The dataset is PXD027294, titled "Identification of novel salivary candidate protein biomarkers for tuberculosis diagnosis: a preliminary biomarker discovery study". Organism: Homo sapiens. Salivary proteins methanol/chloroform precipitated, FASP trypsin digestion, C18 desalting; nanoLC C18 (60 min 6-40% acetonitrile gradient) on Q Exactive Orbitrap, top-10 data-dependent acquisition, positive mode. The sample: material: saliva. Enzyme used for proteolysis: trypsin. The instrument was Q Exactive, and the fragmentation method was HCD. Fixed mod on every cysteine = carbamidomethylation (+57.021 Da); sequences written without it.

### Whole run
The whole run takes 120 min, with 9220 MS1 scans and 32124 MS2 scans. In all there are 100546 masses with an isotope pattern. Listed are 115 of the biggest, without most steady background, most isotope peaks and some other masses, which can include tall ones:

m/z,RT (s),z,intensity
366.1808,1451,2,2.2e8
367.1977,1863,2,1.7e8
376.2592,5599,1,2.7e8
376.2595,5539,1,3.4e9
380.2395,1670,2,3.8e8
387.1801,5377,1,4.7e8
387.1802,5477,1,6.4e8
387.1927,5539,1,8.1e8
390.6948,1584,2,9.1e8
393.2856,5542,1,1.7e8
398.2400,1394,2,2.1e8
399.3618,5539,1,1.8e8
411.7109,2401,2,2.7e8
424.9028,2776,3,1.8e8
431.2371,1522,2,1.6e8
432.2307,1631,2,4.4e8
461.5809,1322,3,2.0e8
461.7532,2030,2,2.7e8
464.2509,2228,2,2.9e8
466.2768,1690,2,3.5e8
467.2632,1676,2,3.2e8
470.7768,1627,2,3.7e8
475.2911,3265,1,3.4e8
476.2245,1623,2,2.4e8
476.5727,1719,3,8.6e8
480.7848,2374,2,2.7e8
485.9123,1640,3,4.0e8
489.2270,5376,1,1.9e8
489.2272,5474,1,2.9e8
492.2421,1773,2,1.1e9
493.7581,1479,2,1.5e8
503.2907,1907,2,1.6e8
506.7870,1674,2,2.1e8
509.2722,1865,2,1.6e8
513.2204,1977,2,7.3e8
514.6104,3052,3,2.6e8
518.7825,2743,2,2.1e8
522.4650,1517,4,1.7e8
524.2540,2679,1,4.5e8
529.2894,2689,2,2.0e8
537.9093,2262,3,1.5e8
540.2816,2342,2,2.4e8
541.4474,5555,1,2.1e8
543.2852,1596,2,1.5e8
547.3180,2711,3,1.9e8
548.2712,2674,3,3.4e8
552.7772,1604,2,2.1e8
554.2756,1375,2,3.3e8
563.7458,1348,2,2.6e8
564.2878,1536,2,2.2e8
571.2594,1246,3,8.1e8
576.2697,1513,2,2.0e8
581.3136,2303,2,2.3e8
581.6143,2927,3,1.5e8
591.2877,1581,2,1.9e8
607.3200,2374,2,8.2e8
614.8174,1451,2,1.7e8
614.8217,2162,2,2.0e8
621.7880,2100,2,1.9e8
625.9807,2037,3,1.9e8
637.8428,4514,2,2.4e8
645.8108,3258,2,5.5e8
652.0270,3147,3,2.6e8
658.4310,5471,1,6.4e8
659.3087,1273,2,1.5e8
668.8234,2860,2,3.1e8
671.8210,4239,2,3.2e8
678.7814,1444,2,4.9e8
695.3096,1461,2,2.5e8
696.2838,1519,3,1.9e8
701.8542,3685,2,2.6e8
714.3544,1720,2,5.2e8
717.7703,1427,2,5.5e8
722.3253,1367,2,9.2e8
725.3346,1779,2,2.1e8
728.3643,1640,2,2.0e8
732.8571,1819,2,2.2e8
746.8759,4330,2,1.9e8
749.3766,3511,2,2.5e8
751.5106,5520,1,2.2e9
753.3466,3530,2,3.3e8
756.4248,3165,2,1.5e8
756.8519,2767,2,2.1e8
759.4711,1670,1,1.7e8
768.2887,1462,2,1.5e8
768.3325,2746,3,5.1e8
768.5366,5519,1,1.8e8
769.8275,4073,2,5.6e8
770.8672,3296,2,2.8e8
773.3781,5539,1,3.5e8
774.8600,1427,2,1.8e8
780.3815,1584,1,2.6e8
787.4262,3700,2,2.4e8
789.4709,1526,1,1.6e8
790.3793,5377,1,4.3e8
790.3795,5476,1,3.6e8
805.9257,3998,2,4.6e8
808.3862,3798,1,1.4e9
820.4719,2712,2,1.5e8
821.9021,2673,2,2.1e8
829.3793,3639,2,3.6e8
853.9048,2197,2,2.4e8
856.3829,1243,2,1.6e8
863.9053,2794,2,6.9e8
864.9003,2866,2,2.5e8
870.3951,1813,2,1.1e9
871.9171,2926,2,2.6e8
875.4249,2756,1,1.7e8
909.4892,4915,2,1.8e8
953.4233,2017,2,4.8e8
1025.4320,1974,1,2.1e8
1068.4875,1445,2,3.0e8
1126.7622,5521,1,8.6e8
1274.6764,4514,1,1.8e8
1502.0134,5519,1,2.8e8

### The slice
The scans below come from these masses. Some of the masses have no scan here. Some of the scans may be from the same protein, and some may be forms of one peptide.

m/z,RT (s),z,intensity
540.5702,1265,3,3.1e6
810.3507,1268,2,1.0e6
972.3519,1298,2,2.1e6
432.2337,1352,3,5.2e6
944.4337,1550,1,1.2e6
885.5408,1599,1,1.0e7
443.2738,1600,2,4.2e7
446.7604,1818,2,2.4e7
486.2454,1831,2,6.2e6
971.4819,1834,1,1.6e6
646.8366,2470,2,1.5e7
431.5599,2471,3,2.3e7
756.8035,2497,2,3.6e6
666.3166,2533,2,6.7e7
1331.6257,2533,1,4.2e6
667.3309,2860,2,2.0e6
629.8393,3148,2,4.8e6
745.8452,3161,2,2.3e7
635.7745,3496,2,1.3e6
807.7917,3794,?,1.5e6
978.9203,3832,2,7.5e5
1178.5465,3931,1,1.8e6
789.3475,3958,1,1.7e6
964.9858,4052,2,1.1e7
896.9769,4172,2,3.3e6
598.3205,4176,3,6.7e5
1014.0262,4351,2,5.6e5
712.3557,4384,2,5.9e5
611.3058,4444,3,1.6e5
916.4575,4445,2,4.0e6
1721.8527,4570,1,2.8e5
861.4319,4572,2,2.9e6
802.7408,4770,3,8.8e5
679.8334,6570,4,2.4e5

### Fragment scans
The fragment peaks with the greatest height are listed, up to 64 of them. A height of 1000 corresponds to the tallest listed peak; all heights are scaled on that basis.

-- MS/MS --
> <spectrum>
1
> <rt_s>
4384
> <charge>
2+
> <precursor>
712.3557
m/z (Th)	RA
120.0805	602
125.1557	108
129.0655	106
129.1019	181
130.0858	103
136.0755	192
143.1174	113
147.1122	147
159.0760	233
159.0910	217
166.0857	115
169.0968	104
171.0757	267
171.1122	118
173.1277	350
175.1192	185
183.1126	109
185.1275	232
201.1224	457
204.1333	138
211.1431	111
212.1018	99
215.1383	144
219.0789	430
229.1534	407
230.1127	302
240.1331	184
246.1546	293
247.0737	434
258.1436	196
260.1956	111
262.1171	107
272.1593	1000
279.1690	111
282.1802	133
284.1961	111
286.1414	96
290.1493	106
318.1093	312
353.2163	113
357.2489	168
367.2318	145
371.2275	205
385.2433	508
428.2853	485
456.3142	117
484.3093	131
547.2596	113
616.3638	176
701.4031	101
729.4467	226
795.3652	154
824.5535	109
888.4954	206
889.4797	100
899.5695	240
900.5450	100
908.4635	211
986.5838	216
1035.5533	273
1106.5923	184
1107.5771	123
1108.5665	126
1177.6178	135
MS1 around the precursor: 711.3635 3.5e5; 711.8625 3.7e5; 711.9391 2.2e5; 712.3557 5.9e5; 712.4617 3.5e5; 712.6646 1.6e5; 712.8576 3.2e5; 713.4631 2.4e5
Identified fragments: 166.0857 [y1]; 279.1690 [y2]; 888.4954 [y7]; 1035.5533 [y8]; 1106.5923 [y9]; 1177.6178 [y10]; 247.0737 [b2]; 318.1093 [b3]; 219.0789 [a2]; 290.1493 [internal-AAF]; 547.2596 [internal-FNER]; 120.0805 [immonium F]
ID: DMAAFNERPIIF
Match probability: 0.99
Source protein: NADP-dependent malic enzyme (ME1, P48163)

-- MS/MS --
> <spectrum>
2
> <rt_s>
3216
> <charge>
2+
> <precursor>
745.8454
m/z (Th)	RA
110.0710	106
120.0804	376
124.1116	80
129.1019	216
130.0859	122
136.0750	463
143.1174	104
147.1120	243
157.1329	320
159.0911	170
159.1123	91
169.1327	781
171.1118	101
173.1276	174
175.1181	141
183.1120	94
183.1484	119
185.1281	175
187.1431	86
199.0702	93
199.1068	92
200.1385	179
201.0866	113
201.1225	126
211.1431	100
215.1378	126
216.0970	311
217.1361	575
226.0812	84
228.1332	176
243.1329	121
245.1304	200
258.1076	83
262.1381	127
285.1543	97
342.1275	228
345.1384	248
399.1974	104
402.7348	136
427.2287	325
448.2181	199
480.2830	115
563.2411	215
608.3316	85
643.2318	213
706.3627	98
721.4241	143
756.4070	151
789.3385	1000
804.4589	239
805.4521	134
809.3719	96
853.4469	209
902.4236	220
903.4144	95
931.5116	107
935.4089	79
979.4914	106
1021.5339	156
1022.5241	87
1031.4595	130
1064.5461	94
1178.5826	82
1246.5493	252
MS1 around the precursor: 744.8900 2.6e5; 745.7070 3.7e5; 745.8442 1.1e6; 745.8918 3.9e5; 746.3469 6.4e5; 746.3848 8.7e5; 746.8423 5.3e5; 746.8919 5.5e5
Identified fragments: 147.1120 [y1]; 262.1381 [y2]; 448.2181 [y3]; 563.2411 [y4]; 789.3385 [y6]; 902.4236 [y7]; 1031.4595 [y8]; 1246.5493 [y10]; 245.1304 [b2]; 129.1019 [y1-H2O]; 130.0859 [y1-NH3]; 217.1361 [a2]; 342.1275 [internal-PED]; 345.1384 [internal-SQE]; 643.2318 [internal-PEDWD]; 159.0911 [immonium W]
ID: LMSQELPEDWDK
Match probability: 0.99
Source protein: Protein disulfide-isomerase (P4HB, P07237)

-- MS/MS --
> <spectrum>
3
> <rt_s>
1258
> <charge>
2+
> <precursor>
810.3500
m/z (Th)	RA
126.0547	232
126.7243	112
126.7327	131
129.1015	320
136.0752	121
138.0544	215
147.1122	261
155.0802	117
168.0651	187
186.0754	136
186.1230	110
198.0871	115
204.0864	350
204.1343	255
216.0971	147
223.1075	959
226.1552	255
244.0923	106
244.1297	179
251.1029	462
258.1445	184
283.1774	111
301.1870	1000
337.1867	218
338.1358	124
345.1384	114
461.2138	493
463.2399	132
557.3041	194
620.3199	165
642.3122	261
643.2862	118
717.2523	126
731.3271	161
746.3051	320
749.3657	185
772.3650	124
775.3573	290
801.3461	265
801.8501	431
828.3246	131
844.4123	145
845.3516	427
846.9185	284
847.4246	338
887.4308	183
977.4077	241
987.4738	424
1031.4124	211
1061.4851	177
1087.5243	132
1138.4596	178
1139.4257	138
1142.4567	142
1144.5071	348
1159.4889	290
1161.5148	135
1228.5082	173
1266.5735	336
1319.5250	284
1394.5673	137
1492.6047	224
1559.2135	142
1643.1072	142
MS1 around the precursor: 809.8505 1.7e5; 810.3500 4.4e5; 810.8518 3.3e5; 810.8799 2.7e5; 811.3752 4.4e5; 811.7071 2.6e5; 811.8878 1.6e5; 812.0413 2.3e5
Identified fragments: 147.1122 [y1]; 204.1343 [y2]; 301.1870 [y3]; 461.2138 [y4]; 775.3573 [y6]; 977.4077 [y8]; 1394.5673 [y11]; 746.3051 [y12(2+)]; 226.1552 [b2]; 643.2862 [b5]; 845.3516 [b7]; 1031.4124 [b8]; 1159.4889 [b9]; 1319.5250 [b10]; 129.1015 [y1-H2O]; 186.1230 [y2-H2O]; 283.1774 [y3-H2O]; 337.1867 [b3-H2O]; 828.3246 [b7-NH3]; 1142.4567 [b9-NH3]; 801.3461 [p-H2O(2+)]; 801.8501 [p-NH3(2+)]; 717.2523 [internal-PECQSD]
ID: KPECQSDWQCPGK
Match probability: 0.99
Source protein: Antileukoproteinase (SLPI, P03973)

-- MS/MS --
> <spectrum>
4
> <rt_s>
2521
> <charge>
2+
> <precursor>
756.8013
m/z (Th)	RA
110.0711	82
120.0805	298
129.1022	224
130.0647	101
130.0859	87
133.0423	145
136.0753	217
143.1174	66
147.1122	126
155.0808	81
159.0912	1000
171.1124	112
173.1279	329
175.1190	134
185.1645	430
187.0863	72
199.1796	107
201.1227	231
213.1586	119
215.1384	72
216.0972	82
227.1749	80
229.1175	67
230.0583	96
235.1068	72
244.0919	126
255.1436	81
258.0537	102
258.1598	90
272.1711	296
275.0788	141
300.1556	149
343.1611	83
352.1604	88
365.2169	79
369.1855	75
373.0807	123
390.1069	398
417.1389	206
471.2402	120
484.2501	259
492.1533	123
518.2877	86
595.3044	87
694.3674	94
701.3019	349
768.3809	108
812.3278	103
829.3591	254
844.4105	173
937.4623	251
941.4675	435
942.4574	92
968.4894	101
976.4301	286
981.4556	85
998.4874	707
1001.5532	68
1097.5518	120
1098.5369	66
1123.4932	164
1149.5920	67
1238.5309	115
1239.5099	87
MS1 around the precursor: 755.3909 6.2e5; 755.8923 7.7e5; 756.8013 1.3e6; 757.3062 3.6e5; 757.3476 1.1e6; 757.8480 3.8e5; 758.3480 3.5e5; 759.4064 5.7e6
Identified fragments: 272.1711 [y2]; 484.2501 [y4]; 701.3019 [y6]; 829.3591 [y7]; 976.4301 [y8]; 1123.4932 [y9]; 1238.5309 [y10]; 275.0788 [b2]; 390.1069 [b3]; 255.1436 [y2-NH3]; 369.1855 [y3-H2O]; 812.3278 [y7-NH3]; 258.0537 [b2-NH3]; 373.0807 [b3-NH3]; 133.0423 [a1]; 120.0805 [immonium F]
ID: CNDFFQGCPDRP
Match probability: 0.99
Source protein: Protein S100-A2 (S100A2, P29034)

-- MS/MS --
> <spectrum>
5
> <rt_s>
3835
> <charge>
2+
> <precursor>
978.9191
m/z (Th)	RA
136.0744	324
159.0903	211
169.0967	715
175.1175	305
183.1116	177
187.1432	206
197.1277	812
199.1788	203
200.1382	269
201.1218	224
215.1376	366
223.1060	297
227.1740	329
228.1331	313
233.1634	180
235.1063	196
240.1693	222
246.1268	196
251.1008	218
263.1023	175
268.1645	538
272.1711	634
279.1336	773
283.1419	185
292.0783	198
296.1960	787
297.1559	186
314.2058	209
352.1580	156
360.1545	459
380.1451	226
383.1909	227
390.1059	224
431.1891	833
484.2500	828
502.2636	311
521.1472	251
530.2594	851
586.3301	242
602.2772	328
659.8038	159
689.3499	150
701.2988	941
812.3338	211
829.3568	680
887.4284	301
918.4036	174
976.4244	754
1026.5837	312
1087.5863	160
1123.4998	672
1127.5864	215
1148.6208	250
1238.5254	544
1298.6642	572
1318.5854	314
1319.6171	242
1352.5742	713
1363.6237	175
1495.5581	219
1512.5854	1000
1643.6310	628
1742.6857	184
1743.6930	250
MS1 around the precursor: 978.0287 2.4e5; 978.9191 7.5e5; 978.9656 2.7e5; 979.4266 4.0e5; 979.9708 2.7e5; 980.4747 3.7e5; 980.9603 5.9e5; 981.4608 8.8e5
Compared with scan 4, the neutral mass is about 444.24 Da heavier. Recurring here: scan 4's y2, y4, y6, y7, y8, y9 and y10.
Identified fragments: 272.1711 [y2]; 484.2500 [y4]; 701.2988 [y6]; 829.3568 [y7]; 976.4244 [y8]; 1123.4998 [y9]; 1238.5254 [y10]; 1352.5742 [y11]; 1512.5854 [y12]; 1643.6310 [y13]; 1742.6857 [y14]; 215.1376 [b2]; 314.2058 [b3]; 812.3338 [y7-NH3]; 1495.5581 [y12-NH3]; 197.1277 [b2-H2O]; 296.1960 [b3-H2O]; 187.1432 [a2]; 183.1116 [internal-TV-H2O]; 201.1218 [internal-TV]; 235.1063 [internal-DF-CO]; 263.1023 [internal-DF]; 292.0783 [internal-MC]; 390.1059 [internal-CND]; 521.1472 [internal-MCND]; 1743.6930 [y14 iso1]
ID: ITVMCNDFFQGCPDRP
Match probability: 0.99
Source protein: Protein S100-A2 (S100A2, P29034)

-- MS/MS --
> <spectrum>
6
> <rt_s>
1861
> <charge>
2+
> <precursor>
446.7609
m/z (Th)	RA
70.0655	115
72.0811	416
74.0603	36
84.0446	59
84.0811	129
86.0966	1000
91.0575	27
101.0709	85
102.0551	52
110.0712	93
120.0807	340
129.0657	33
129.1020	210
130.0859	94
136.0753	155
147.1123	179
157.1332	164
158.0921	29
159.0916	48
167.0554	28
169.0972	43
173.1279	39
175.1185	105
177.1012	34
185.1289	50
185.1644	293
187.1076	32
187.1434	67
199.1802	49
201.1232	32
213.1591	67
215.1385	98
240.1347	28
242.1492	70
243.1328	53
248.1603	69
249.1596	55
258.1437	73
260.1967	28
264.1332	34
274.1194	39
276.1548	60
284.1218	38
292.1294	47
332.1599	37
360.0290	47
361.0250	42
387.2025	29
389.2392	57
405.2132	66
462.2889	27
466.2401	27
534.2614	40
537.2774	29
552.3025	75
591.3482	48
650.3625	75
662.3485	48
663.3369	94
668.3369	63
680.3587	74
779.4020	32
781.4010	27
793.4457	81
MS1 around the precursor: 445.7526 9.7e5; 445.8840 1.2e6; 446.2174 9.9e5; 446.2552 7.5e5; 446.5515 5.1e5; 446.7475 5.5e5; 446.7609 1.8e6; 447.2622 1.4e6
Identified fragments: 147.1123 [y1]; 276.1548 [y2]; 680.3587 [y5]; 793.4457 [y6]; 213.1591 [b2]; 129.1020 [y1-H2O]; 130.0859 [y1-NH3]; 258.1437 [y2-H2O]; 662.3485 [y5-H2O]; 663.3369 [y5-NH3]; 185.1644 [a2]; 264.1332 [internal-YQ-CO]; 292.1294 [internal-YQ]; 405.2132 [internal-IYQ]; 72.0811 [immonium V]; 84.0446 [immonium E-H2O]; 84.0811 [immonium K-NH3]; 86.0966 [immonium L/I]; 101.0709 [immonium Q]; 102.0551 [immonium E]; 136.0753 [immonium Y]
ID: VIIYQEK
Match probability: 0.45
Could also be: LVAGEYLK [0.05]; another sequence or form [0.50]

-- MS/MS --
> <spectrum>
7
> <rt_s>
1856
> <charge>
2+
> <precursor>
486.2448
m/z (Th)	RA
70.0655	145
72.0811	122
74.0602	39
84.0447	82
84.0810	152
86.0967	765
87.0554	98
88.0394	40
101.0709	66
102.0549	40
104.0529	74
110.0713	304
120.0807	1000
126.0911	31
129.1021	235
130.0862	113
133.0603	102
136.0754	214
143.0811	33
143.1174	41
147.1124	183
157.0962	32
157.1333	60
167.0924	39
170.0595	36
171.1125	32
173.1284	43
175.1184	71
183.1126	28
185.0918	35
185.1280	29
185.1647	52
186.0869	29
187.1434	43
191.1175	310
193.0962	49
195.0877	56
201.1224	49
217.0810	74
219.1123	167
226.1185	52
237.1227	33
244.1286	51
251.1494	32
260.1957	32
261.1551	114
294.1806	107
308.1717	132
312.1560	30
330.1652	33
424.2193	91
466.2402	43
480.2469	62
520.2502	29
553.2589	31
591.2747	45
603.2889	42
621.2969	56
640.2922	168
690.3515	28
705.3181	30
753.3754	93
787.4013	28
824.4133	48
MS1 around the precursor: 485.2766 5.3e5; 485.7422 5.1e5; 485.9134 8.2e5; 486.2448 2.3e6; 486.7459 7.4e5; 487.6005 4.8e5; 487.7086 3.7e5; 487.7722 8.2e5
Identified fragments: 147.1124 [y1]; 261.1551 [y2]; 424.2193 [y3]; 553.2589 [y4]; 640.2922 [y5]; 753.3754 [y6]; 824.4133 [y7]; 219.1123 [b2]; 129.1021 [y1-H2O]; 130.0862 [y1-NH3]; 244.1286 [y2-NH3]; 191.1175 [a2]; 157.1333 [internal-AI-CO]; 173.1284 [internal-IS-CO]; 183.1126 [internal-IS-H2O]; 185.1280 [internal-AI]; 201.1224 [internal-IS]; 217.0810 [internal-SE]; 312.1560 [internal-ISE-H2O]; 330.1652 [internal-ISE]; 84.0447 [immonium E-H2O]; 84.0810 [immonium K-NH3]; 86.0967 [immonium L/I]; 87.0554 [immonium N]; 102.0549 [immonium E]; 120.0807 [immonium F]; 136.0754 [immonium Y]
ID: FAISEYNK
Match probability: 0.99
Source protein: Cystatin-S (CST4, P01036) (or a close relative)

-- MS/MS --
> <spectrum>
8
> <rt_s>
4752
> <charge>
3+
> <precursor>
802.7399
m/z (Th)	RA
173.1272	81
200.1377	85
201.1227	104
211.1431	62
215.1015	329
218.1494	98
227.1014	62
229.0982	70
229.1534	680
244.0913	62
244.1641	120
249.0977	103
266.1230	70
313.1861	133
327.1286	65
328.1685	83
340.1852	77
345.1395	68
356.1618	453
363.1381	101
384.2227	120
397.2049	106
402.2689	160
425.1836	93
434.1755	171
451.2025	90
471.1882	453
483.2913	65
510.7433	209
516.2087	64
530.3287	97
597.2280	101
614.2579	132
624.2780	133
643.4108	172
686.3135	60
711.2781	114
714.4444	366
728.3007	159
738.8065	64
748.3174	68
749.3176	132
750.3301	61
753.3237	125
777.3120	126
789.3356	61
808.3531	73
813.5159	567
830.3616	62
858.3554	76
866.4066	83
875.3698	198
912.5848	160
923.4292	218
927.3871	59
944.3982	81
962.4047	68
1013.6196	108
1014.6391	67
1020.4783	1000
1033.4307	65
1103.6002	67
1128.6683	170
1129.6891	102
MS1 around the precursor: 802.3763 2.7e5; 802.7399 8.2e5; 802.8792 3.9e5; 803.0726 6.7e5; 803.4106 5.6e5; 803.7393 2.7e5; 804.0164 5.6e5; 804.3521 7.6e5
Identified fragments: 218.1494 [y2]; 402.2689 [y4]; 530.3287 [y5]; 643.4108 [y6]; 714.4444 [y7]; 813.5159 [y8]; 912.5848 [y9]; 1013.6196 [y10]; 1128.6683 [y11]; 266.1230 [b2]; 451.2025 [b4]; 614.2579 [b5]; 728.3007 [b7]; 875.3698 [b8]; 962.4047 [b9]; 200.1377 [y2-H2O]; 201.1227 [y2-NH3]; 249.0977 [b2-NH3]; 363.1381 [b3-NH3]; 434.1755 [b4-NH3]; 597.2280 [b5-NH3]; 711.2781 [b7-NH3]; 858.3554 [b8-NH3]; 944.3982 [b9-H2O]; 516.2087 [b10-H2O(2+)]; 738.8065 [b14-H2O(2+)]; 313.1861 [internal-ALQ]; 327.1286 [internal-TQD-H2O]; 345.1395 [internal-TQD]; 384.2227 [internal-ALQA]
ID: QHNAYGGFSSTQDTVVALQALAK
Match probability: 0.99
Source protein: Alpha-2-macroglobulin-like protein 1 (A2ML1, A8K2U0)

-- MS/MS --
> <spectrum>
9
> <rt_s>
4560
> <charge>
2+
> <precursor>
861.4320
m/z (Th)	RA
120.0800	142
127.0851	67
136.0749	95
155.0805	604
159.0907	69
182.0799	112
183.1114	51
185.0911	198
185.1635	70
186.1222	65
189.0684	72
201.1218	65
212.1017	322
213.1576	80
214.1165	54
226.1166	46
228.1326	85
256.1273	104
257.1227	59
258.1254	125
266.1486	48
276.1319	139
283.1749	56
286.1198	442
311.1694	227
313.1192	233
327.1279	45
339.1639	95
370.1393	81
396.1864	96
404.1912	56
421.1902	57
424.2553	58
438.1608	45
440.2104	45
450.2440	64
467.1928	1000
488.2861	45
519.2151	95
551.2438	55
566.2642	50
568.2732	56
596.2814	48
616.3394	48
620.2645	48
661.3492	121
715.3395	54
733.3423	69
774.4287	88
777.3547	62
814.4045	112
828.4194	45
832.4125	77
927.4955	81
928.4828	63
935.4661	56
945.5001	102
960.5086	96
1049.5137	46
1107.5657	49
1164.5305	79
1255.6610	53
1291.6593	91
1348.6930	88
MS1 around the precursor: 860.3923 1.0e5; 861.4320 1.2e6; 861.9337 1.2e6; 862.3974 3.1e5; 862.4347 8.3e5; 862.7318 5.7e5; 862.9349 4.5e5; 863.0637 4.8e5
Identified fragments: 182.0799 [y1]; 313.1192 [y2]; 370.1393 [y3]; 467.1928 [y4]; 566.2642 [y5]; 777.3547 [y7]; 213.1576 [b2]; 488.2861 [b4]; 616.3394 [b5]; 832.4125 [b7]; 945.5001 [b8]; 1255.6610 [b11]; 814.4045 [b7-H2O]; 927.4955 [b8-H2O]; 928.4828 [b8-NH3]; 185.1635 [a2]; 286.1198 [internal-PGM]; 311.1694 [internal-PNV]; 404.1912 [internal-FQQ]; 424.2553 [internal-LPNV]; 519.2151 [internal-FQQD]; 596.2814 [internal-PNVPGM]; 120.0800 [immonium F]; 136.0749 [immonium Y]
ID: LVFQQDTLPNVPGMY
Match probability: 0.99
Source protein: Alpha-2-macroglobulin-like protein 1 (A2ML1, A8K2U0)

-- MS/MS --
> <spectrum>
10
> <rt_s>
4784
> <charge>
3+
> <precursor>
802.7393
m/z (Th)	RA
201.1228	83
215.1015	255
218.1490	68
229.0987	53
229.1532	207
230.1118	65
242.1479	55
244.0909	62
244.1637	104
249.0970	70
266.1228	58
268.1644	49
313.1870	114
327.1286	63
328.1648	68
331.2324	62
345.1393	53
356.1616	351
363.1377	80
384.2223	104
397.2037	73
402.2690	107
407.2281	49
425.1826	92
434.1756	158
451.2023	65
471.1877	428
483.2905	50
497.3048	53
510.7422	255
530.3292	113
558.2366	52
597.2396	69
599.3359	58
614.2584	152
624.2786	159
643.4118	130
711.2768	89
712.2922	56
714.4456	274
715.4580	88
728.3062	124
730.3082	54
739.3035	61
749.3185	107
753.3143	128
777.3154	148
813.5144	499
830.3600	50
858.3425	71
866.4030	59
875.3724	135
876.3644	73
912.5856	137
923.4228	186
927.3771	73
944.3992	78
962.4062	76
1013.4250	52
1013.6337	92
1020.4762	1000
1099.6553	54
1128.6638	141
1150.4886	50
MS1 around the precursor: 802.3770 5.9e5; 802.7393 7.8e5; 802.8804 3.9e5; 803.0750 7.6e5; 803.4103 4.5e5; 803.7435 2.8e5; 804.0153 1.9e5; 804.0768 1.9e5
Same precursor as scan 8. Recurring here: scan 8's y4, y5, y6, y7, y8, y9, y10 and y11.
Identified fragments: 218.1490 [y2]; 331.2324 [y3]; 402.2690 [y4]; 530.3292 [y5]; 643.4118 [y6]; 714.4456 [y7]; 813.5144 [y8]; 912.5856 [y9]; 1013.6337 [y10]; 1128.6638 [y11]; 266.1228 [b2]; 451.2023 [b4]; 614.2584 [b5]; 728.3062 [b7]; 875.3724 [b8]; 962.4062 [b9]; 1150.4886 [b11]; 201.1228 [y2-NH3]; 249.0970 [b2-NH3]; 363.1377 [b3-NH3]; 434.1756 [b4-NH3]; 597.2396 [b5-NH3]; 711.2768 [b7-NH3]; 858.3425 [b8-NH3]; 944.3992 [b9-H2O]; 739.3035 [b14-NH3(2+)]; 313.1870 [internal-ALQ]; 327.1286 [internal-TQD-H2O]; 345.1393 [internal-TQD]; 384.2223 [internal-ALQA]; 425.1826 [internal-YGGF]
ID: QHNAYGGFSSTQDTVVALQALAK
Match probability: 0.99
Source protein: Alpha-2-macroglobulin-like protein 1 (A2ML1, A8K2U0)

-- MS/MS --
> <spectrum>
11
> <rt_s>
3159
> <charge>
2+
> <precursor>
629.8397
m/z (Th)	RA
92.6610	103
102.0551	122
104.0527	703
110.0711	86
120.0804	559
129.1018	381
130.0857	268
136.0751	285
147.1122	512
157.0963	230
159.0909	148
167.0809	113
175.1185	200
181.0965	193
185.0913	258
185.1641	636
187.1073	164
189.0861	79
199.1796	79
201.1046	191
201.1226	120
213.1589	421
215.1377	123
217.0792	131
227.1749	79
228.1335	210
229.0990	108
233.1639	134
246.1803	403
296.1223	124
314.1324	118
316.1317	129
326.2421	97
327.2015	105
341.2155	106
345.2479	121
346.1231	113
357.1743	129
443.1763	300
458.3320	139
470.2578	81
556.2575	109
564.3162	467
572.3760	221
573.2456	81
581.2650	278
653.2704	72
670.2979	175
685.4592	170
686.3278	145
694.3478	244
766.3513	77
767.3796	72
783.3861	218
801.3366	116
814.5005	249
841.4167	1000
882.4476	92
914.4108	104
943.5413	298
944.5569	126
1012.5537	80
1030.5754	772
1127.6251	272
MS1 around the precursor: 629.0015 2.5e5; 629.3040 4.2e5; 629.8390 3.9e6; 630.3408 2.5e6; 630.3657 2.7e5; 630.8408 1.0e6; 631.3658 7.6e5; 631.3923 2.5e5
Identified fragments: 147.1122 [y1]; 246.1803 [y2]; 345.2479 [y3]; 458.3320 [y4]; 572.3760 [y5]; 685.4592 [y6]; 814.5005 [y7]; 943.5413 [y8]; 1030.5754 [y9]; 1127.6251 [y10]; 564.3162 [y10(2+)]; 229.0990 [b2]; 316.1317 [b3]; 801.3366 [b7]; 129.1018 [y1-H2O]; 130.0857 [y1-NH3]; 1012.5537 [y9-H2O]; 201.1046 [a2]; 296.1223 [internal-PSE-H2O]; 314.1324 [internal-PSE]; 327.2015 [internal-NLV]; 341.2155 [internal-INL]; 346.1231 [internal-SEE]; 357.1743 [internal-EIN]; 443.1763 [internal-PSEE]; 470.2578 [internal-EINL]; 556.2575 [internal-PSEEI]; 670.2979 [internal-PSEEIN]; 102.0551 [immonium E]; 104.0527 [immonium M]
ID: MPSEEINLVVK
Match probability: 0.99
Source protein: Alpha-2-macroglobulin-like protein 1 (A2ML1, A8K2U0)

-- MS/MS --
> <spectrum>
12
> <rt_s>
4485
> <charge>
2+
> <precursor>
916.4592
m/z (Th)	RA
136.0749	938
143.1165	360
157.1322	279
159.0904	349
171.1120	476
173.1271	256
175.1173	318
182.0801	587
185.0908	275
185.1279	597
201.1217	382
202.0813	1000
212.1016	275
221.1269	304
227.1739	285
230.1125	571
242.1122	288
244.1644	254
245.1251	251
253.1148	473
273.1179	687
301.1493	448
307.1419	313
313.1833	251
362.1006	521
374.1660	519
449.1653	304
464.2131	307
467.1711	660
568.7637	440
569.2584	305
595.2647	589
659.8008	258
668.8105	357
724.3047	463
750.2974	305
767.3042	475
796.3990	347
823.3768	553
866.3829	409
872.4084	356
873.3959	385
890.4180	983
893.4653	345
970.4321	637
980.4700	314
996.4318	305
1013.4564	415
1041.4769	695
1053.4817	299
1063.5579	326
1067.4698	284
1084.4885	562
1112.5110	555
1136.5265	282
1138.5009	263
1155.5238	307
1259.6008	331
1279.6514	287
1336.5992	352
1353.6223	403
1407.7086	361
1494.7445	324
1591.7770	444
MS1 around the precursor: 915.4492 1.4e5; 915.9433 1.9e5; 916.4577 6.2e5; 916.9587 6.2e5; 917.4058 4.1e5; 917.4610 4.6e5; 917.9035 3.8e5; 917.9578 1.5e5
Identified fragments: 182.0801 [y1]; 253.1148 [y2]; 202.0813 [b2]; 273.1179 [b3]; 374.1660 [b4]; 890.4180 [b9]; 1053.4817 [b10]; 1353.6223 [b13]; 872.4084 [b9-H2O]; 873.3959 [b9-NH3]; 1136.5265 [b11-H2O]; 1336.5992 [b13-NH3]; 245.1251 [a3]; 301.1493 [internal-TQA]; 313.1833 [internal-QAL]; 464.2131 [internal-YTQA]; 136.0749 [immonium Y]
ID: NSATSTTNLYTQALLAY
Match probability: 0.99
Source protein: Alpha-2-macroglobulin-like protein 1 (A2ML1, A8K2U0)

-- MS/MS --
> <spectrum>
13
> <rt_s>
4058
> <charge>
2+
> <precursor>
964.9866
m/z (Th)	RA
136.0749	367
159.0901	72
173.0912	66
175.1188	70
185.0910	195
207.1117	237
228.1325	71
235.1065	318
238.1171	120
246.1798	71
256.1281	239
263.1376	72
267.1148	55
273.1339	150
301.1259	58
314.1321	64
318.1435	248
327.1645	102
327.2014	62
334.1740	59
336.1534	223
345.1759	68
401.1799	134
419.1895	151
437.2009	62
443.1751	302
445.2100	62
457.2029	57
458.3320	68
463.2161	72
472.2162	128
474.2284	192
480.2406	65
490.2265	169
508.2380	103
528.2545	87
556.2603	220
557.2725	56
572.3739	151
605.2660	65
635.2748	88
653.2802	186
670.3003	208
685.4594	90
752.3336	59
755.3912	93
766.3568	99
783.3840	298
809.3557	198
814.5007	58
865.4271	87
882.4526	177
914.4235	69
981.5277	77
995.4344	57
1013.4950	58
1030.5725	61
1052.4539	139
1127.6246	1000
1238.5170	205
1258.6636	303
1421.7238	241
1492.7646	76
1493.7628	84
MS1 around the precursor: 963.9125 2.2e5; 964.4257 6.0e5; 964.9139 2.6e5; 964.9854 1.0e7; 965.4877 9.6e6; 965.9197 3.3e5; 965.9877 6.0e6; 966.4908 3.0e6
Relative to scan 11, the neutral mass is about 670.29 Da heavier. The peaks in common include scan 11's y2, y4, y5, y6, y7, y9 and y10.
Identified fragments: 246.1798 [y2]; 458.3320 [y4]; 572.3739 [y5]; 685.4594 [y6]; 814.5007 [y7]; 1030.5725 [y9]; 1127.6246 [y10]; 1258.6636 [y11]; 1421.7238 [y12]; 1492.7646 [y13]; 235.1065 [b2]; 336.1534 [b3]; 437.2009 [b4]; 508.2380 [b5]; 318.1435 [b3-H2O]; 419.1895 [b4-H2O]; 490.2265 [b5-H2O]; 207.1117 [a2]; 480.2406 [a5]; 173.0912 [internal-AT]; 185.0910 [internal-PS]; 228.1325 [internal-IN]; 314.1321 [internal-PSE]; 327.2014 [internal-NLV]; 345.1759 [internal-ATTA]; 443.1751 [internal-PSEE]; 556.2603 [internal-PSEEI]; 670.3003 [internal-PSEEIN]; 136.0749 [immonium Y]; 1493.7628 [y13 iso1]
ID: YATTAYMPSEEINLVVK
Match probability: 0.99
Source protein: Alpha-2-macroglobulin-like protein 1 (A2ML1, A8K2U0)

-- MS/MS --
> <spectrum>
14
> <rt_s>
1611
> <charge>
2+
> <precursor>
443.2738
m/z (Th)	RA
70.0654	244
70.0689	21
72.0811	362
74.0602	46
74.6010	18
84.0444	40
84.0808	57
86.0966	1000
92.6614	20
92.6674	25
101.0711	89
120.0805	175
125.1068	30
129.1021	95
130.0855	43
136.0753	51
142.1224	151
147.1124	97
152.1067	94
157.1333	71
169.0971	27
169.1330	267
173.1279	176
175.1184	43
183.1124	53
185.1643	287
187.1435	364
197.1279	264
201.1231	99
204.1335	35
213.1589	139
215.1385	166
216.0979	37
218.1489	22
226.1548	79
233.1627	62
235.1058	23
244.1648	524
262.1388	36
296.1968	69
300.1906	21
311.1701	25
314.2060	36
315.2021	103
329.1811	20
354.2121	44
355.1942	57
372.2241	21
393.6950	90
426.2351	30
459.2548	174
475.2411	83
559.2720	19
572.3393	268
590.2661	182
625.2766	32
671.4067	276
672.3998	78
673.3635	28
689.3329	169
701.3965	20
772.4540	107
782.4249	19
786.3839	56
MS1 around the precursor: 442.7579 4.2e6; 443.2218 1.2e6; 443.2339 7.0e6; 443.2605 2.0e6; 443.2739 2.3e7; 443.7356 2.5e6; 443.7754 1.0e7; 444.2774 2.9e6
Identified fragments: 147.1124 [y1]; 244.1648 [y2]; 372.2241 [y3]; 459.2548 [y4]; 572.3393 [y5]; 671.4067 [y6]; 772.4540 [y7]; 215.1385 [b2]; 314.2060 [b3]; 129.1021 [y1-H2O]; 130.0855 [y1-NH3]; 226.1548 [y2-H2O]; 354.2121 [y3-H2O]; 355.1942 [y3-NH3]; 197.1279 [b2-H2O]; 296.1968 [b3-H2O]; 187.1435 [a2]; 173.1279 [internal-TV-CO]; 183.1124 [internal-TV-H2O]; 185.1643 [internal-VL-CO]; 201.1231 [internal-TV]; 213.1589 [internal-VL]; 216.0979 [internal-SQ]; 300.1906 [internal-VLS]; 311.1701 [internal-LSQ-H2O]; 329.1811 [internal-LSQ]; 426.2351 [internal-LSQP]; 70.0654 [immonium P]; 72.0811 [immonium V]; 74.0602 [immonium T]; 84.0444 [immonium Q-NH3]; 84.0808 [immonium K-NH3]; 86.0966 [immonium L/I]; 101.0711 [immonium Q]
ID: LTVLSQPK
Match probability: 0.99
Source protein: Immunoglobulin lambda-like polypeptide 1 (IGLL1, P15814)

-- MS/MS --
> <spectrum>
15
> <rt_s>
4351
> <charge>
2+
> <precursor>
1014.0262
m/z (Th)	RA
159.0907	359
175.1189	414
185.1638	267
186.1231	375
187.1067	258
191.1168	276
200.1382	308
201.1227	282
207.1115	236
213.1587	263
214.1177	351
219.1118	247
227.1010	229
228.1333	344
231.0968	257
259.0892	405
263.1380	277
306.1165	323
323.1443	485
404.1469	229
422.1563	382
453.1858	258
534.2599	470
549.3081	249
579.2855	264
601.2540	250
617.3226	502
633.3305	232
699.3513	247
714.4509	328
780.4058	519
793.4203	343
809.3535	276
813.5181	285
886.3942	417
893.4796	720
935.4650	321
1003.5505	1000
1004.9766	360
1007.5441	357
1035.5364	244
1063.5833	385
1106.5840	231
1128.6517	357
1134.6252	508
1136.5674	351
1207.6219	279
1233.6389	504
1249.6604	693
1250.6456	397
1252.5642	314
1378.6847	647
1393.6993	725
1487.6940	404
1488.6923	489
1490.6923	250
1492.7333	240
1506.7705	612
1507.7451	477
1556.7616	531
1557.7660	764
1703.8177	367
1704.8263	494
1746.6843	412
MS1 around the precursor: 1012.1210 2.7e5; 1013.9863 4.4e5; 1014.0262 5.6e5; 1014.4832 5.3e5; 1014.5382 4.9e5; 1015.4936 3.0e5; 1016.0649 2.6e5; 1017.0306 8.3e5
Relative to scan 10, this peptide measures about 379.16 Da lighter. Recurring here: that scan's y7, y8 and y11.
Identified fragments: 714.4509 [y7]; 813.5181 [y8]; 1128.6517 [y11]; 200.1382 [y2-H2O]; 201.1227 [y2-NH3]; 207.1115 [a2]
ID: AYGGFSSTQDTVVALQALAK
Match probability: 0.60
Could also be: another sequence or form [0.40]
Source protein: Alpha-2-macroglobulin-like protein 1 (A2ML1, A8K2U0), if the peptide is right

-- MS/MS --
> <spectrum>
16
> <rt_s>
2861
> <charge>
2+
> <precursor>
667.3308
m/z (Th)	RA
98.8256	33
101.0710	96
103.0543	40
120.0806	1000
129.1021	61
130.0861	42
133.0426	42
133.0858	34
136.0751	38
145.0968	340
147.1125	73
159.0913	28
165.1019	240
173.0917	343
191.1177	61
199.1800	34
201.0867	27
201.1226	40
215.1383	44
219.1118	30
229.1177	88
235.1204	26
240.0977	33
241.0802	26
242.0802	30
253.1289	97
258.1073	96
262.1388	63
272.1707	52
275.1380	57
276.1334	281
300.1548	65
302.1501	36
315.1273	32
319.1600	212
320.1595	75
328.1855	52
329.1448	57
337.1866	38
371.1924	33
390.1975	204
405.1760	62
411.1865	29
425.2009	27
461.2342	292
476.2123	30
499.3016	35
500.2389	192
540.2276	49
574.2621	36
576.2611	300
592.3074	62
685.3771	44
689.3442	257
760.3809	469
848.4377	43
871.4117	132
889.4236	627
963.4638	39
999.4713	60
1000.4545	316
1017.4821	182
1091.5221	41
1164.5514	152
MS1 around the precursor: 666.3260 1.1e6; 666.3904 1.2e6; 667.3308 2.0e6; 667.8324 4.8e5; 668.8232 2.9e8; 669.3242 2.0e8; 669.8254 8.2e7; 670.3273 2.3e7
Identified fragments: 272.1707 [y2]; 499.3016 [y4]; 685.3771 [y5]; 848.4377 [y6]; 963.4638 [y7]; 1091.5221 [y8]; 371.1924 [b3]; 215.1383 [a2]; 101.0710 [immonium Q]; 136.0751 [immonium Y]; 159.0913 [immonium W]
ID: IEQDYWQVPR
Match probability: 0.90
Source protein: Guanylate-binding protein 6 (GBP6, Q6ZN66)

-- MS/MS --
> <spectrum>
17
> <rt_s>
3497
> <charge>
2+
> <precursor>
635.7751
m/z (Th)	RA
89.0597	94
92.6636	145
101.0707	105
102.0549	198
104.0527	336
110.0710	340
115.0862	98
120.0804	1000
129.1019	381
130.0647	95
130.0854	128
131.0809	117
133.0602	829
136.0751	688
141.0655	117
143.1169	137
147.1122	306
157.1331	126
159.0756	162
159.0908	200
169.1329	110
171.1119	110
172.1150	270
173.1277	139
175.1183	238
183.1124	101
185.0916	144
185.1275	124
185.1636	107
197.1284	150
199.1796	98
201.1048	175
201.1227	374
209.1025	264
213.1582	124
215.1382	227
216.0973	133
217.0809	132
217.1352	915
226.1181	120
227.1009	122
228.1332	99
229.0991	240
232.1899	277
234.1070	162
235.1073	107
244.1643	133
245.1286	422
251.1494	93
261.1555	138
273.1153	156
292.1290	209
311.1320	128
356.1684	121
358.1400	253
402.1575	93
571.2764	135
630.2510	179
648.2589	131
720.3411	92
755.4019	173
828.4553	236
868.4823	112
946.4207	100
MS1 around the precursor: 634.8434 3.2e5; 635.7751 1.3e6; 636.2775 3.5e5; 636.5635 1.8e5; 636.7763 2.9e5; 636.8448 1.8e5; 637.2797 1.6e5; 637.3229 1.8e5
Identified fragments: 133.0602 [y1]; 234.1070 [y2]; 648.2589 [y6]; 245.1286 [b2]; 720.3411 [b7]; 216.0973 [y2-H2O]; 217.0809 [y2-NH3]; 273.1153 [y3-H2O]; 402.1575 [y4-H2O]; 630.2510 [y6-H2O]; 217.1352 [a2]; 292.1290 [internal-SGF]; 358.1400 [internal-PME]; 102.0549 [immonium E]; 104.0527 [immonium M]; 120.0804 [immonium F]
ID: MLSGFSPMEGTN
Match probability: 0.80
Could also be: another sequence or form [0.20]
Source protein: Alpha-2-macroglobulin-like protein 1 (A2ML1, A8K2U0), if the peptide is right

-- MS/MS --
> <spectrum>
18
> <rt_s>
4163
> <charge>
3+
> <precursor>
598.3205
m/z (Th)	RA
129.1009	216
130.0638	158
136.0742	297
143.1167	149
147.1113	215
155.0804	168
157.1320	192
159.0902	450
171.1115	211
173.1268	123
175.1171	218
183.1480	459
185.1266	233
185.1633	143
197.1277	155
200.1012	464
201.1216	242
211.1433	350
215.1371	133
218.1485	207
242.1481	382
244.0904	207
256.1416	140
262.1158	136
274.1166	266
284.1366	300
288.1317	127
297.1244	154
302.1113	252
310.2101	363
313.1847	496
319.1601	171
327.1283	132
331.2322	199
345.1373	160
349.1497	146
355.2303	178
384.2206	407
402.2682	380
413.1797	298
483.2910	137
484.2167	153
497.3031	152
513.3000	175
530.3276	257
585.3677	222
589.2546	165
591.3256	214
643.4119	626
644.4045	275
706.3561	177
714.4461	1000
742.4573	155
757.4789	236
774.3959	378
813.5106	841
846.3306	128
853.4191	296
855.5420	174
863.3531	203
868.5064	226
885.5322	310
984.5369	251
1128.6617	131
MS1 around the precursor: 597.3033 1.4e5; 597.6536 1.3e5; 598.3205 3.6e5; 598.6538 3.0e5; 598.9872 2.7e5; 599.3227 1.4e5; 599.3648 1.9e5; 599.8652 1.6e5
Relative to scan 10, this peptide measures about 613.26 Da lighter. Recurring here: that scan's y2, y3, y4, y5, y6, y7, y8 and y11. Moved by the same mass: scan 10's b8 to 262.1158 (b3 here), b9 to 349.1497 (b4 here).
Identified fragments: 147.1113 [y1]; 218.1485 [y2]; 331.2322 [y3]; 402.2682 [y4]; 530.3276 [y5]; 643.4119 [y6]; 714.4461 [y7]; 813.5106 [y8]; 1128.6617 [y11]; 262.1158 [b3]; 349.1497 [b4]; 129.1009 [y1-H2O]; 201.1216 [y2-NH3]; 513.3000 [y5-NH3]; 863.3531 [b9-H2O]; 313.1847 [internal-ALQ]; 327.1283 [internal-TQD-H2O]; 345.1373 [internal-TQD]; 384.2206 [internal-ALQA]
ID: GGFSSTQDTVVALQALAK
Match probability: 0.99
Source protein: Alpha-2-macroglobulin-like protein 1 (A2ML1, A8K2U0)

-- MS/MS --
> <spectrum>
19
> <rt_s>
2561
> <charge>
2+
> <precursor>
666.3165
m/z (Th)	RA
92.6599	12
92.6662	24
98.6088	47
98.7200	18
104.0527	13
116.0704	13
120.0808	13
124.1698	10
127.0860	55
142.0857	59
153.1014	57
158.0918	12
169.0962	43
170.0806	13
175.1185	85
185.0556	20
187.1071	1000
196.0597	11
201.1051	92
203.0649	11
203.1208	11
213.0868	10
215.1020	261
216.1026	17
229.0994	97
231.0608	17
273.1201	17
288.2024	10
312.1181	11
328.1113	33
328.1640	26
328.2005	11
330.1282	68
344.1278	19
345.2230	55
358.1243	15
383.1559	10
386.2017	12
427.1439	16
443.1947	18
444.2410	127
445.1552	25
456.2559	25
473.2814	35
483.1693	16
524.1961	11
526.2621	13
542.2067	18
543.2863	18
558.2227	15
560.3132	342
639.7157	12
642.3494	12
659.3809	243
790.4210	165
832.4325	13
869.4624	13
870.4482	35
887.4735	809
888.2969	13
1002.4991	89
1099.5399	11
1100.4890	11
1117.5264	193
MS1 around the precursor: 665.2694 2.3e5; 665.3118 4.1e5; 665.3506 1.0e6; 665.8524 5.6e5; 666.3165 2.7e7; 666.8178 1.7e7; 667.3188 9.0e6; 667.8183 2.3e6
Identified fragments: 175.1185 [y1]; 288.2024 [y2]; 345.2230 [y3]; 473.2814 [y4]; 560.3132 [y5]; 659.3809 [y6]; 790.4210 [y7]; 887.4735 [y8]; 444.2410 [y8(2+)]; 1002.4991 [y9]; 1117.5264 [y10]; 215.1020 [b2]; 330.1282 [b3]; 445.1552 [b4]; 542.2067 [b5]; 158.0918 [y1-NH3]; 328.2005 [y3-NH3]; 456.2559 [y4-NH3]; 543.2863 [y5-NH3]; 642.3494 [y6-NH3]; 869.4624 [y8-H2O]; 870.4482 [y8-NH3]; 312.1181 [b3-H2O]; 427.1439 [b4-H2O]; 524.1961 [b5-H2O]; 187.1071 [a2]; 201.1051 [internal-PM-CO]; 203.0649 [internal-DD-CO]; 213.0868 [internal-DP]; 229.0994 [internal-PM]; 231.0608 [internal-DD]; 273.1201 [internal-SQG]; 328.1113 [internal-DDP]; 344.1278 [internal-DPM]; 386.2017 [internal-SQGL]; 443.1947 [internal-DPMV]; 104.0527 [immonium M]; 216.1026 [b2 iso1]
ID: DVDDPMVSQGLR
Match probability: 0.99
Source protein: Alpha-2-macroglobulin-like protein 1 (A2ML1, A8K2U0)

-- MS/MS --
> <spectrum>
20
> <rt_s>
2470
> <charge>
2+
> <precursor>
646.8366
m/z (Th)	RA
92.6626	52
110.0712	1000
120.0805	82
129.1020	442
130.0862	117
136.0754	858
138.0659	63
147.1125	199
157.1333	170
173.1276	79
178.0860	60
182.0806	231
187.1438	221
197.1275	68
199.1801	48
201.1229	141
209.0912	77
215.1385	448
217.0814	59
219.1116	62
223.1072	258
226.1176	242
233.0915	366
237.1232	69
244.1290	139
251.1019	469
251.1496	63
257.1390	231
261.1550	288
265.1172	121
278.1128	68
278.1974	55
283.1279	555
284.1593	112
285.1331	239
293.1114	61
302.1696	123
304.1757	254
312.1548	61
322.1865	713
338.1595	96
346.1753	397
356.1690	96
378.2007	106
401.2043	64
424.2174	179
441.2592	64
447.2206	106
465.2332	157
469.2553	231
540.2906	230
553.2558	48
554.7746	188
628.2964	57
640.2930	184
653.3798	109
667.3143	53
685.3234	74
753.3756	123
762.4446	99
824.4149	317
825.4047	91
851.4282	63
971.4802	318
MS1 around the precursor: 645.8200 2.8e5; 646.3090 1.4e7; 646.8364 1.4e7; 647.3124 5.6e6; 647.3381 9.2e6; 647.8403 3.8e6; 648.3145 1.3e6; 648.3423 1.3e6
Compared with scan 7, the neutral mass is about 321.18 Da heavier. The peaks in common include scan 7's y1, y2, y3, y4, y5, y6 and y7. Shifted by that mass: scan 7's b2 to 540.2906 (b5 here).
Identified fragments: 147.1125 [y1]; 261.1550 [y2]; 424.2174 [y3]; 553.2558 [y4]; 640.2930 [y5]; 753.3756 [y6]; 824.4149 [y7]; 971.4802 [y8]; 554.7746 [y9(2+)]; 322.1865 [b3]; 469.2553 [b4]; 540.2906 [b5]; 653.3798 [b6]; 129.1020 [y1-H2O]; 130.0862 [y1-NH3]; 244.1290 [y2-NH3]; 304.1757 [b3-H2O]; 157.1333 [a2]; 441.2592 [a4]; 173.1276 [internal-IS-CO]; 201.1229 [internal-IS]; 217.0814 [internal-SE]; 219.1116 [internal-FA]; 251.1496 [internal-LH]; 257.1390 [internal-HF-CO]; 265.1172 [internal-EY-CO]; 278.1128 [internal-YN]; 285.1331 [internal-HF]; 293.1114 [internal-EY]; 356.1690 [internal-HFA]; 401.2043 [internal-AISE]; 110.0712 [immonium H]; 120.0805 [immonium F]; 136.0754 [immonium Y]
ID: ALHFAISEYNK
Match probability: 0.99
Source protein: Cystatin-S (CST4, P01036) (or a close relative)

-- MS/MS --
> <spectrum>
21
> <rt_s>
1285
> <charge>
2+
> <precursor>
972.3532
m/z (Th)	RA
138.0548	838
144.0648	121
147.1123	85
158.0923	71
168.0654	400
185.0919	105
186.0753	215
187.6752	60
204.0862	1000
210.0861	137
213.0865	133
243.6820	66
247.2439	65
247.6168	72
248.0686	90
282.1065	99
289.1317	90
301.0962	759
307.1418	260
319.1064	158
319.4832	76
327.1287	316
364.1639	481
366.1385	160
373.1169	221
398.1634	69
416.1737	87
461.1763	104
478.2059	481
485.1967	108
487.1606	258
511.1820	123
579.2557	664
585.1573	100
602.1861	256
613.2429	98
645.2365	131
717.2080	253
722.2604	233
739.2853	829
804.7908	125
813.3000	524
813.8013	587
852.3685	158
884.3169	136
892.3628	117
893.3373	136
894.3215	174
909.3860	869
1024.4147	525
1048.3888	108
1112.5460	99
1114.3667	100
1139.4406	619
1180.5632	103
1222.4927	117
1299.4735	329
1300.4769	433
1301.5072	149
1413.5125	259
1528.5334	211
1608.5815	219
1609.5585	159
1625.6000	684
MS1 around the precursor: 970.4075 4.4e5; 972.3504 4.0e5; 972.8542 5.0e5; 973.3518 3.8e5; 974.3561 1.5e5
Identified fragments: 147.1123 [y1]; 307.1418 [y2]; 364.1639 [y3]; 478.2059 [y4]; 579.2557 [y5]; 739.2853 [y6]; 852.3685 [y7]; 909.3860 [y8]; 1024.4147 [y9]; 1139.4406 [y10]; 1299.4735 [y11]; 1413.5125 [y12]; 1528.5334 [y13]; 1625.6000 [y14]; 813.3000 [y14(2+)]; 319.1064 [b3]; 289.1317 [y2-H2O]; 461.1763 [y4-NH3]; 722.2604 [y6-NH3]; 892.3628 [y8-NH3]; 804.7908 [y14-NH3(2+)]; 884.3169 [y15-H2O(2+)]; 301.0962 [b3-H2O]; 185.0919 [internal-PD-CO]; 213.0865 [internal-PD]; 248.0686 [internal-SC]; 327.1287 [internal-PDN]; 373.1169 [internal-CPD]; 487.1606 [internal-CPDN]; 602.1861 [internal-PDNCD]; 717.2080 [internal-PDNCDD]; 813.8013 [y14(2+) iso1]; 1300.4769 [y11 iso1]
ID: ASCPDNCDDGLCTNGCK
Match probability: 0.99
Source protein: Cysteine-rich secretory protein 3 (CRISP3, P54108)

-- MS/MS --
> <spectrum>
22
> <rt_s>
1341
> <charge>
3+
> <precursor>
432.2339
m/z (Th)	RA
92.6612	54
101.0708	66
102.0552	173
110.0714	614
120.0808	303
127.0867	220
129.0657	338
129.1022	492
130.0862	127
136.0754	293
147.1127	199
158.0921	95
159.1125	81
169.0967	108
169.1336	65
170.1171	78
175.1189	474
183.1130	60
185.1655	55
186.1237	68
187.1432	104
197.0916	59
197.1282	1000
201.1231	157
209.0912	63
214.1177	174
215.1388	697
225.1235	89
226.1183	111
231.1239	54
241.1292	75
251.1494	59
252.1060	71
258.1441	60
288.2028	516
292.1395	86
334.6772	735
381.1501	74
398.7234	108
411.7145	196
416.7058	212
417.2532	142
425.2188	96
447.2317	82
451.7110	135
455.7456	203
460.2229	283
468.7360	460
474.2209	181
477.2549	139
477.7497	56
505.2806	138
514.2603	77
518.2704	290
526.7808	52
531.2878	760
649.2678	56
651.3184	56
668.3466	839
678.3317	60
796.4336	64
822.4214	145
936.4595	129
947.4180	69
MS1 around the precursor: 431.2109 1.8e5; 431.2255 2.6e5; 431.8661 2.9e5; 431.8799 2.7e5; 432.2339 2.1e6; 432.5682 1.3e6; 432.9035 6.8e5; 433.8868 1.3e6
Identified fragments: no assignments
ID: no confident match

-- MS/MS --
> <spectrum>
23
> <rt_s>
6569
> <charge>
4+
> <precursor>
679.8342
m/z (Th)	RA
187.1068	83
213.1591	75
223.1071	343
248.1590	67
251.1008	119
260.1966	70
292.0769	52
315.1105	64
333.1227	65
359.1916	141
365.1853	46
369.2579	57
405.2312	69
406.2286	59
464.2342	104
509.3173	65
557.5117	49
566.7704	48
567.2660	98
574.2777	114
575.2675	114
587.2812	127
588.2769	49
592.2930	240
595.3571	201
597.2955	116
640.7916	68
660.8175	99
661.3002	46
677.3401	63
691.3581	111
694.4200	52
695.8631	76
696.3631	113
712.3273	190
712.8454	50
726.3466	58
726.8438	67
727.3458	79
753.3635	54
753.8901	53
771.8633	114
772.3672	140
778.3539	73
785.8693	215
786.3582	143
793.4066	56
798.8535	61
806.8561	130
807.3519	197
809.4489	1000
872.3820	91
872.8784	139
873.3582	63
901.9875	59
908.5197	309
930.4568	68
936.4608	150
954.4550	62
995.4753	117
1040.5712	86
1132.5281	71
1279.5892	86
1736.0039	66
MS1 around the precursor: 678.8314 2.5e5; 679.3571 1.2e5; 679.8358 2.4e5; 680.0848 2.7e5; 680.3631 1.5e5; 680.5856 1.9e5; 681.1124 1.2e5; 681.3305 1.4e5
Identified fragments: 248.1590 [y2]; 464.2342 [y4]; 592.2930 [y5]; 691.3581 [y6]; 936.4608 [y9]; 251.1008 [b2]; 930.4568 [b8]; 712.3273 [b13(2+)]; 785.8693 [b14(2+)]; 359.1916 [y3-H2O]; 574.2777 [y5-H2O]; 575.2675 [y5-NH3]; 954.4550 [b18-NH3(2+)]; 223.1071 [a2]
ID: SYLMNHLAGQNHGFPLGSTVQSETK
Match probability: 0.90
Source protein: Guanylate-binding protein 6 (GBP6, Q6ZN66)

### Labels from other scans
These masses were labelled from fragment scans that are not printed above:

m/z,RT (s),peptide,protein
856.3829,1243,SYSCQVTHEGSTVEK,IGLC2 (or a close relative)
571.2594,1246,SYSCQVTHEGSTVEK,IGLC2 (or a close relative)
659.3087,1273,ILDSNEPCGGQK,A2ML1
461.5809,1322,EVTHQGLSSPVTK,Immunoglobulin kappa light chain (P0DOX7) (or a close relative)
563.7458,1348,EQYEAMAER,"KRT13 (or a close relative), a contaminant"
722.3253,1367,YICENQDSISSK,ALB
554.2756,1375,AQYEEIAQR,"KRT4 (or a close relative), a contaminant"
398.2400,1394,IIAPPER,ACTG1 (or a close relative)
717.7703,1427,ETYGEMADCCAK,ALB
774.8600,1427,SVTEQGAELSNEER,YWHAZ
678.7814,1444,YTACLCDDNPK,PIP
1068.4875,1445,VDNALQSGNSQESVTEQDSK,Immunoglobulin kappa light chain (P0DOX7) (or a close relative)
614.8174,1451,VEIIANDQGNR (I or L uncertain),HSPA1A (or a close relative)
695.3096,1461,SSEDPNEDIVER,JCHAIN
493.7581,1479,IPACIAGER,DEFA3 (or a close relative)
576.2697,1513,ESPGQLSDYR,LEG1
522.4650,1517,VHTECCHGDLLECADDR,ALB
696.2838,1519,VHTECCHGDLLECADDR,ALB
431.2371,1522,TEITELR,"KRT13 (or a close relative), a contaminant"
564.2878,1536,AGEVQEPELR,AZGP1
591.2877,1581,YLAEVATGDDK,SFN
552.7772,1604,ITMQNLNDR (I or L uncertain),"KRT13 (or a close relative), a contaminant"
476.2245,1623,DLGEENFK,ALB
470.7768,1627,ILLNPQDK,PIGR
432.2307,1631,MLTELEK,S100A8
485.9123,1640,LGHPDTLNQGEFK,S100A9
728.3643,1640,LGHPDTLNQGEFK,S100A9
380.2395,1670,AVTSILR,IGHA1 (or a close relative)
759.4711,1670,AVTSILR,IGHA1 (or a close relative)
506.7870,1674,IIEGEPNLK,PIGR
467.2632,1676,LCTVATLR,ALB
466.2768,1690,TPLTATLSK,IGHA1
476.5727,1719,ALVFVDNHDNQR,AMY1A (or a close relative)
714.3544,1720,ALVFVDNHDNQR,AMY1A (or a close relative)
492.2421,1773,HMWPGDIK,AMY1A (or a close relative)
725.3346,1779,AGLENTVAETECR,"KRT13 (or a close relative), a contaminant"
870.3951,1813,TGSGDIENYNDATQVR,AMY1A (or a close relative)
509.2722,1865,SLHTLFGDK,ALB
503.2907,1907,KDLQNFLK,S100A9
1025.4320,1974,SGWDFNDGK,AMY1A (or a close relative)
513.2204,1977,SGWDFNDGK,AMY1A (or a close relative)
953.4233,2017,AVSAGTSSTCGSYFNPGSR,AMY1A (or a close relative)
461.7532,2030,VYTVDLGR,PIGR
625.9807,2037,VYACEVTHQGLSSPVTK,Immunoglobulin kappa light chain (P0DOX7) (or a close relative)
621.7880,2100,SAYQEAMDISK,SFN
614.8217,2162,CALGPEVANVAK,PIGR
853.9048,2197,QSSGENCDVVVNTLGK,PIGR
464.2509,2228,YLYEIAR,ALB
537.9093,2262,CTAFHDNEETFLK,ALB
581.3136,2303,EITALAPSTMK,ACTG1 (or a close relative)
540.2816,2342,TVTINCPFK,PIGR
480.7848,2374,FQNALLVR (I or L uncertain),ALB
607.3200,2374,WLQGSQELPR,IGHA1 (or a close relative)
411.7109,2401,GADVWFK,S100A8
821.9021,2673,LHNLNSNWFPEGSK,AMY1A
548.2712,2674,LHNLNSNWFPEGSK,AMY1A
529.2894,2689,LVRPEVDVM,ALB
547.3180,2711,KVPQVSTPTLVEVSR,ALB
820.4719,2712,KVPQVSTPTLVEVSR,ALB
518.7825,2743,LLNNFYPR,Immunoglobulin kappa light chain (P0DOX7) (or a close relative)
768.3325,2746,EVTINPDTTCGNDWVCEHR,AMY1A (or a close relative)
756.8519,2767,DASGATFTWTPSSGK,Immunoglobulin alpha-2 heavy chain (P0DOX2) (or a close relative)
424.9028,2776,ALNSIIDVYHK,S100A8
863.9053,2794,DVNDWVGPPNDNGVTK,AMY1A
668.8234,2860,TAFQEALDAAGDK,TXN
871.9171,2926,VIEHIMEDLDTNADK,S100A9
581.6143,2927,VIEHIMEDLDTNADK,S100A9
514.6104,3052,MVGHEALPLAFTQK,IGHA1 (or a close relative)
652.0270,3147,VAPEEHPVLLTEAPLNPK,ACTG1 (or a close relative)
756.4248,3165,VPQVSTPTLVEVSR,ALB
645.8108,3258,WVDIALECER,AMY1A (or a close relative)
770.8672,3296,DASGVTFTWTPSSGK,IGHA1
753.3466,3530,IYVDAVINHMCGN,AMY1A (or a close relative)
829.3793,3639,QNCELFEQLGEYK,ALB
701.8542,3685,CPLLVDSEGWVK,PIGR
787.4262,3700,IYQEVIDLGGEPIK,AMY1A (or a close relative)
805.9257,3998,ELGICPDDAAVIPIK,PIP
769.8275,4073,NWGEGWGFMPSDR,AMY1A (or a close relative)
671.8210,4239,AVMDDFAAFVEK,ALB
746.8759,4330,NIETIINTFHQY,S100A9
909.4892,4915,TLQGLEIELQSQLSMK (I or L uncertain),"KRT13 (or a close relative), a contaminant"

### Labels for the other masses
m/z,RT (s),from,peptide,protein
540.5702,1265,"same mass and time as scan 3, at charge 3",KPECQSDWQCPGK,SLPI
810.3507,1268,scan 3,KPECQSDWQCPGK,SLPI
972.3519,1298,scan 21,ASCPDNCDDGLCTNGCK,CRISP3
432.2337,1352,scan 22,no label,-
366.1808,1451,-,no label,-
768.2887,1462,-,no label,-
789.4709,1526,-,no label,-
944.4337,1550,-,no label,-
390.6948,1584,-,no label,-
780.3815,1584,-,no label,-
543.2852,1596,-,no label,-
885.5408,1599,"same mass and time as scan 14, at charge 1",LTVLSQPK,IGLL1
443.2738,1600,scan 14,LTVLSQPK,IGLL1
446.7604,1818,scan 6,VIIYQEK (only a guess),-
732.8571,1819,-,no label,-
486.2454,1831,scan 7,FAISEYNK,CST4 (or a close relative)
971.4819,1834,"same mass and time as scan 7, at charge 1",FAISEYNK,CST4 (or a close relative)
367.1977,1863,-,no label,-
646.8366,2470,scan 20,ALHFAISEYNK,CST4 (or a close relative)
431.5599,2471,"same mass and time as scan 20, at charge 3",ALHFAISEYNK,CST4 (or a close relative)
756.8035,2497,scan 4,CNDFFQGCPDRP,S100A2
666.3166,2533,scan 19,DVDDPMVSQGLR,A2ML1
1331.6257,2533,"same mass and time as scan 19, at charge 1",DVDDPMVSQGLR,A2ML1
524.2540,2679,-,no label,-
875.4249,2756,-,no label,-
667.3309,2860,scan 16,IEQDYWQVPR,GBP6
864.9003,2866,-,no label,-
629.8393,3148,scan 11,MPSEEINLVVK,A2ML1
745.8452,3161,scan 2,LMSQELPEDWDK,P4HB
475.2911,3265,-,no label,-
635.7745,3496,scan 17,MLSGFSPMEGTN (uncertain),"A2ML1, if the peptide is right"
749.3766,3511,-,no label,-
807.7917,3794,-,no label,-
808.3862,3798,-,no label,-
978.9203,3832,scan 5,ITVMCNDFFQGCPDRP,S100A2
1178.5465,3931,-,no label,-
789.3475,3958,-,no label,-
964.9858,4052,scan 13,YATTAYMPSEEINLVVK,A2ML1
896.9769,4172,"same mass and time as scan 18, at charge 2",GGFSSTQDTVVALQALAK,A2ML1
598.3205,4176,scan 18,GGFSSTQDTVVALQALAK,A2ML1
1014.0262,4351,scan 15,AYGGFSSTQDTVVALQALAK (uncertain),"A2ML1, if the peptide is right"
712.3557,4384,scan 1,DMAAFNERPIIF,ME1
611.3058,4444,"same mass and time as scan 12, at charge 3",NSATSTTNLYTQALLAY,A2ML1
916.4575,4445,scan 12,NSATSTTNLYTQALLAY,A2ML1
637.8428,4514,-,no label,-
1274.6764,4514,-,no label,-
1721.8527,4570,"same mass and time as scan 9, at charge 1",LVFQQDTLPNVPGMY,A2ML1
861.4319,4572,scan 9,LVFQQDTLPNVPGMY,A2ML1
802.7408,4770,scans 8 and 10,QHNAYGGFSSTQDTVVALQALAK,A2ML1
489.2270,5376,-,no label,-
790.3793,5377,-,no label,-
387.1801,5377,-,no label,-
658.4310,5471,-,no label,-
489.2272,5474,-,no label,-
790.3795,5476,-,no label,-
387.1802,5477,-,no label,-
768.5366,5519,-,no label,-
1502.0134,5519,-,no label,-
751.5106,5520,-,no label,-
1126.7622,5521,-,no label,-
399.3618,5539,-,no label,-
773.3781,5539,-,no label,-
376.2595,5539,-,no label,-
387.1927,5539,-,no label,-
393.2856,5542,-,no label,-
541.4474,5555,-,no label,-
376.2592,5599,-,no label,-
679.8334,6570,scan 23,SYLMNHLAGQNHGFPLGSTVQSETK,GBP6

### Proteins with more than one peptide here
- Scans 4 and 5: 2 peptides of Protein S100-A2 (S100A2, P29034). These scans cover residues 83-98 of its 98 residues.
- Scans 7 and 20: 2 peptides of Cystatin-S (CST4, P01036). These scans cover residues 47-57 of its 141 residues. Each could also come from a close relative.
- Scans 8, 9, 10, 11, 12, 13, 18 and 19: 7 peptides of Alpha-2-macroglobulin-like protein 1 (A2ML1, A8K2U0). These scans cover residues 1111-1122, 1126-1142, 1228-1267 and 1284-1298 of its 1454 residues. Scans 15 and 17 may belong here too.
- Scans 16 and 23: 2 peptides of Guanylate-binding protein 6 (GBP6, Q6ZN66). These scans cover residues 52-76 and 442-451 of its 633 residues.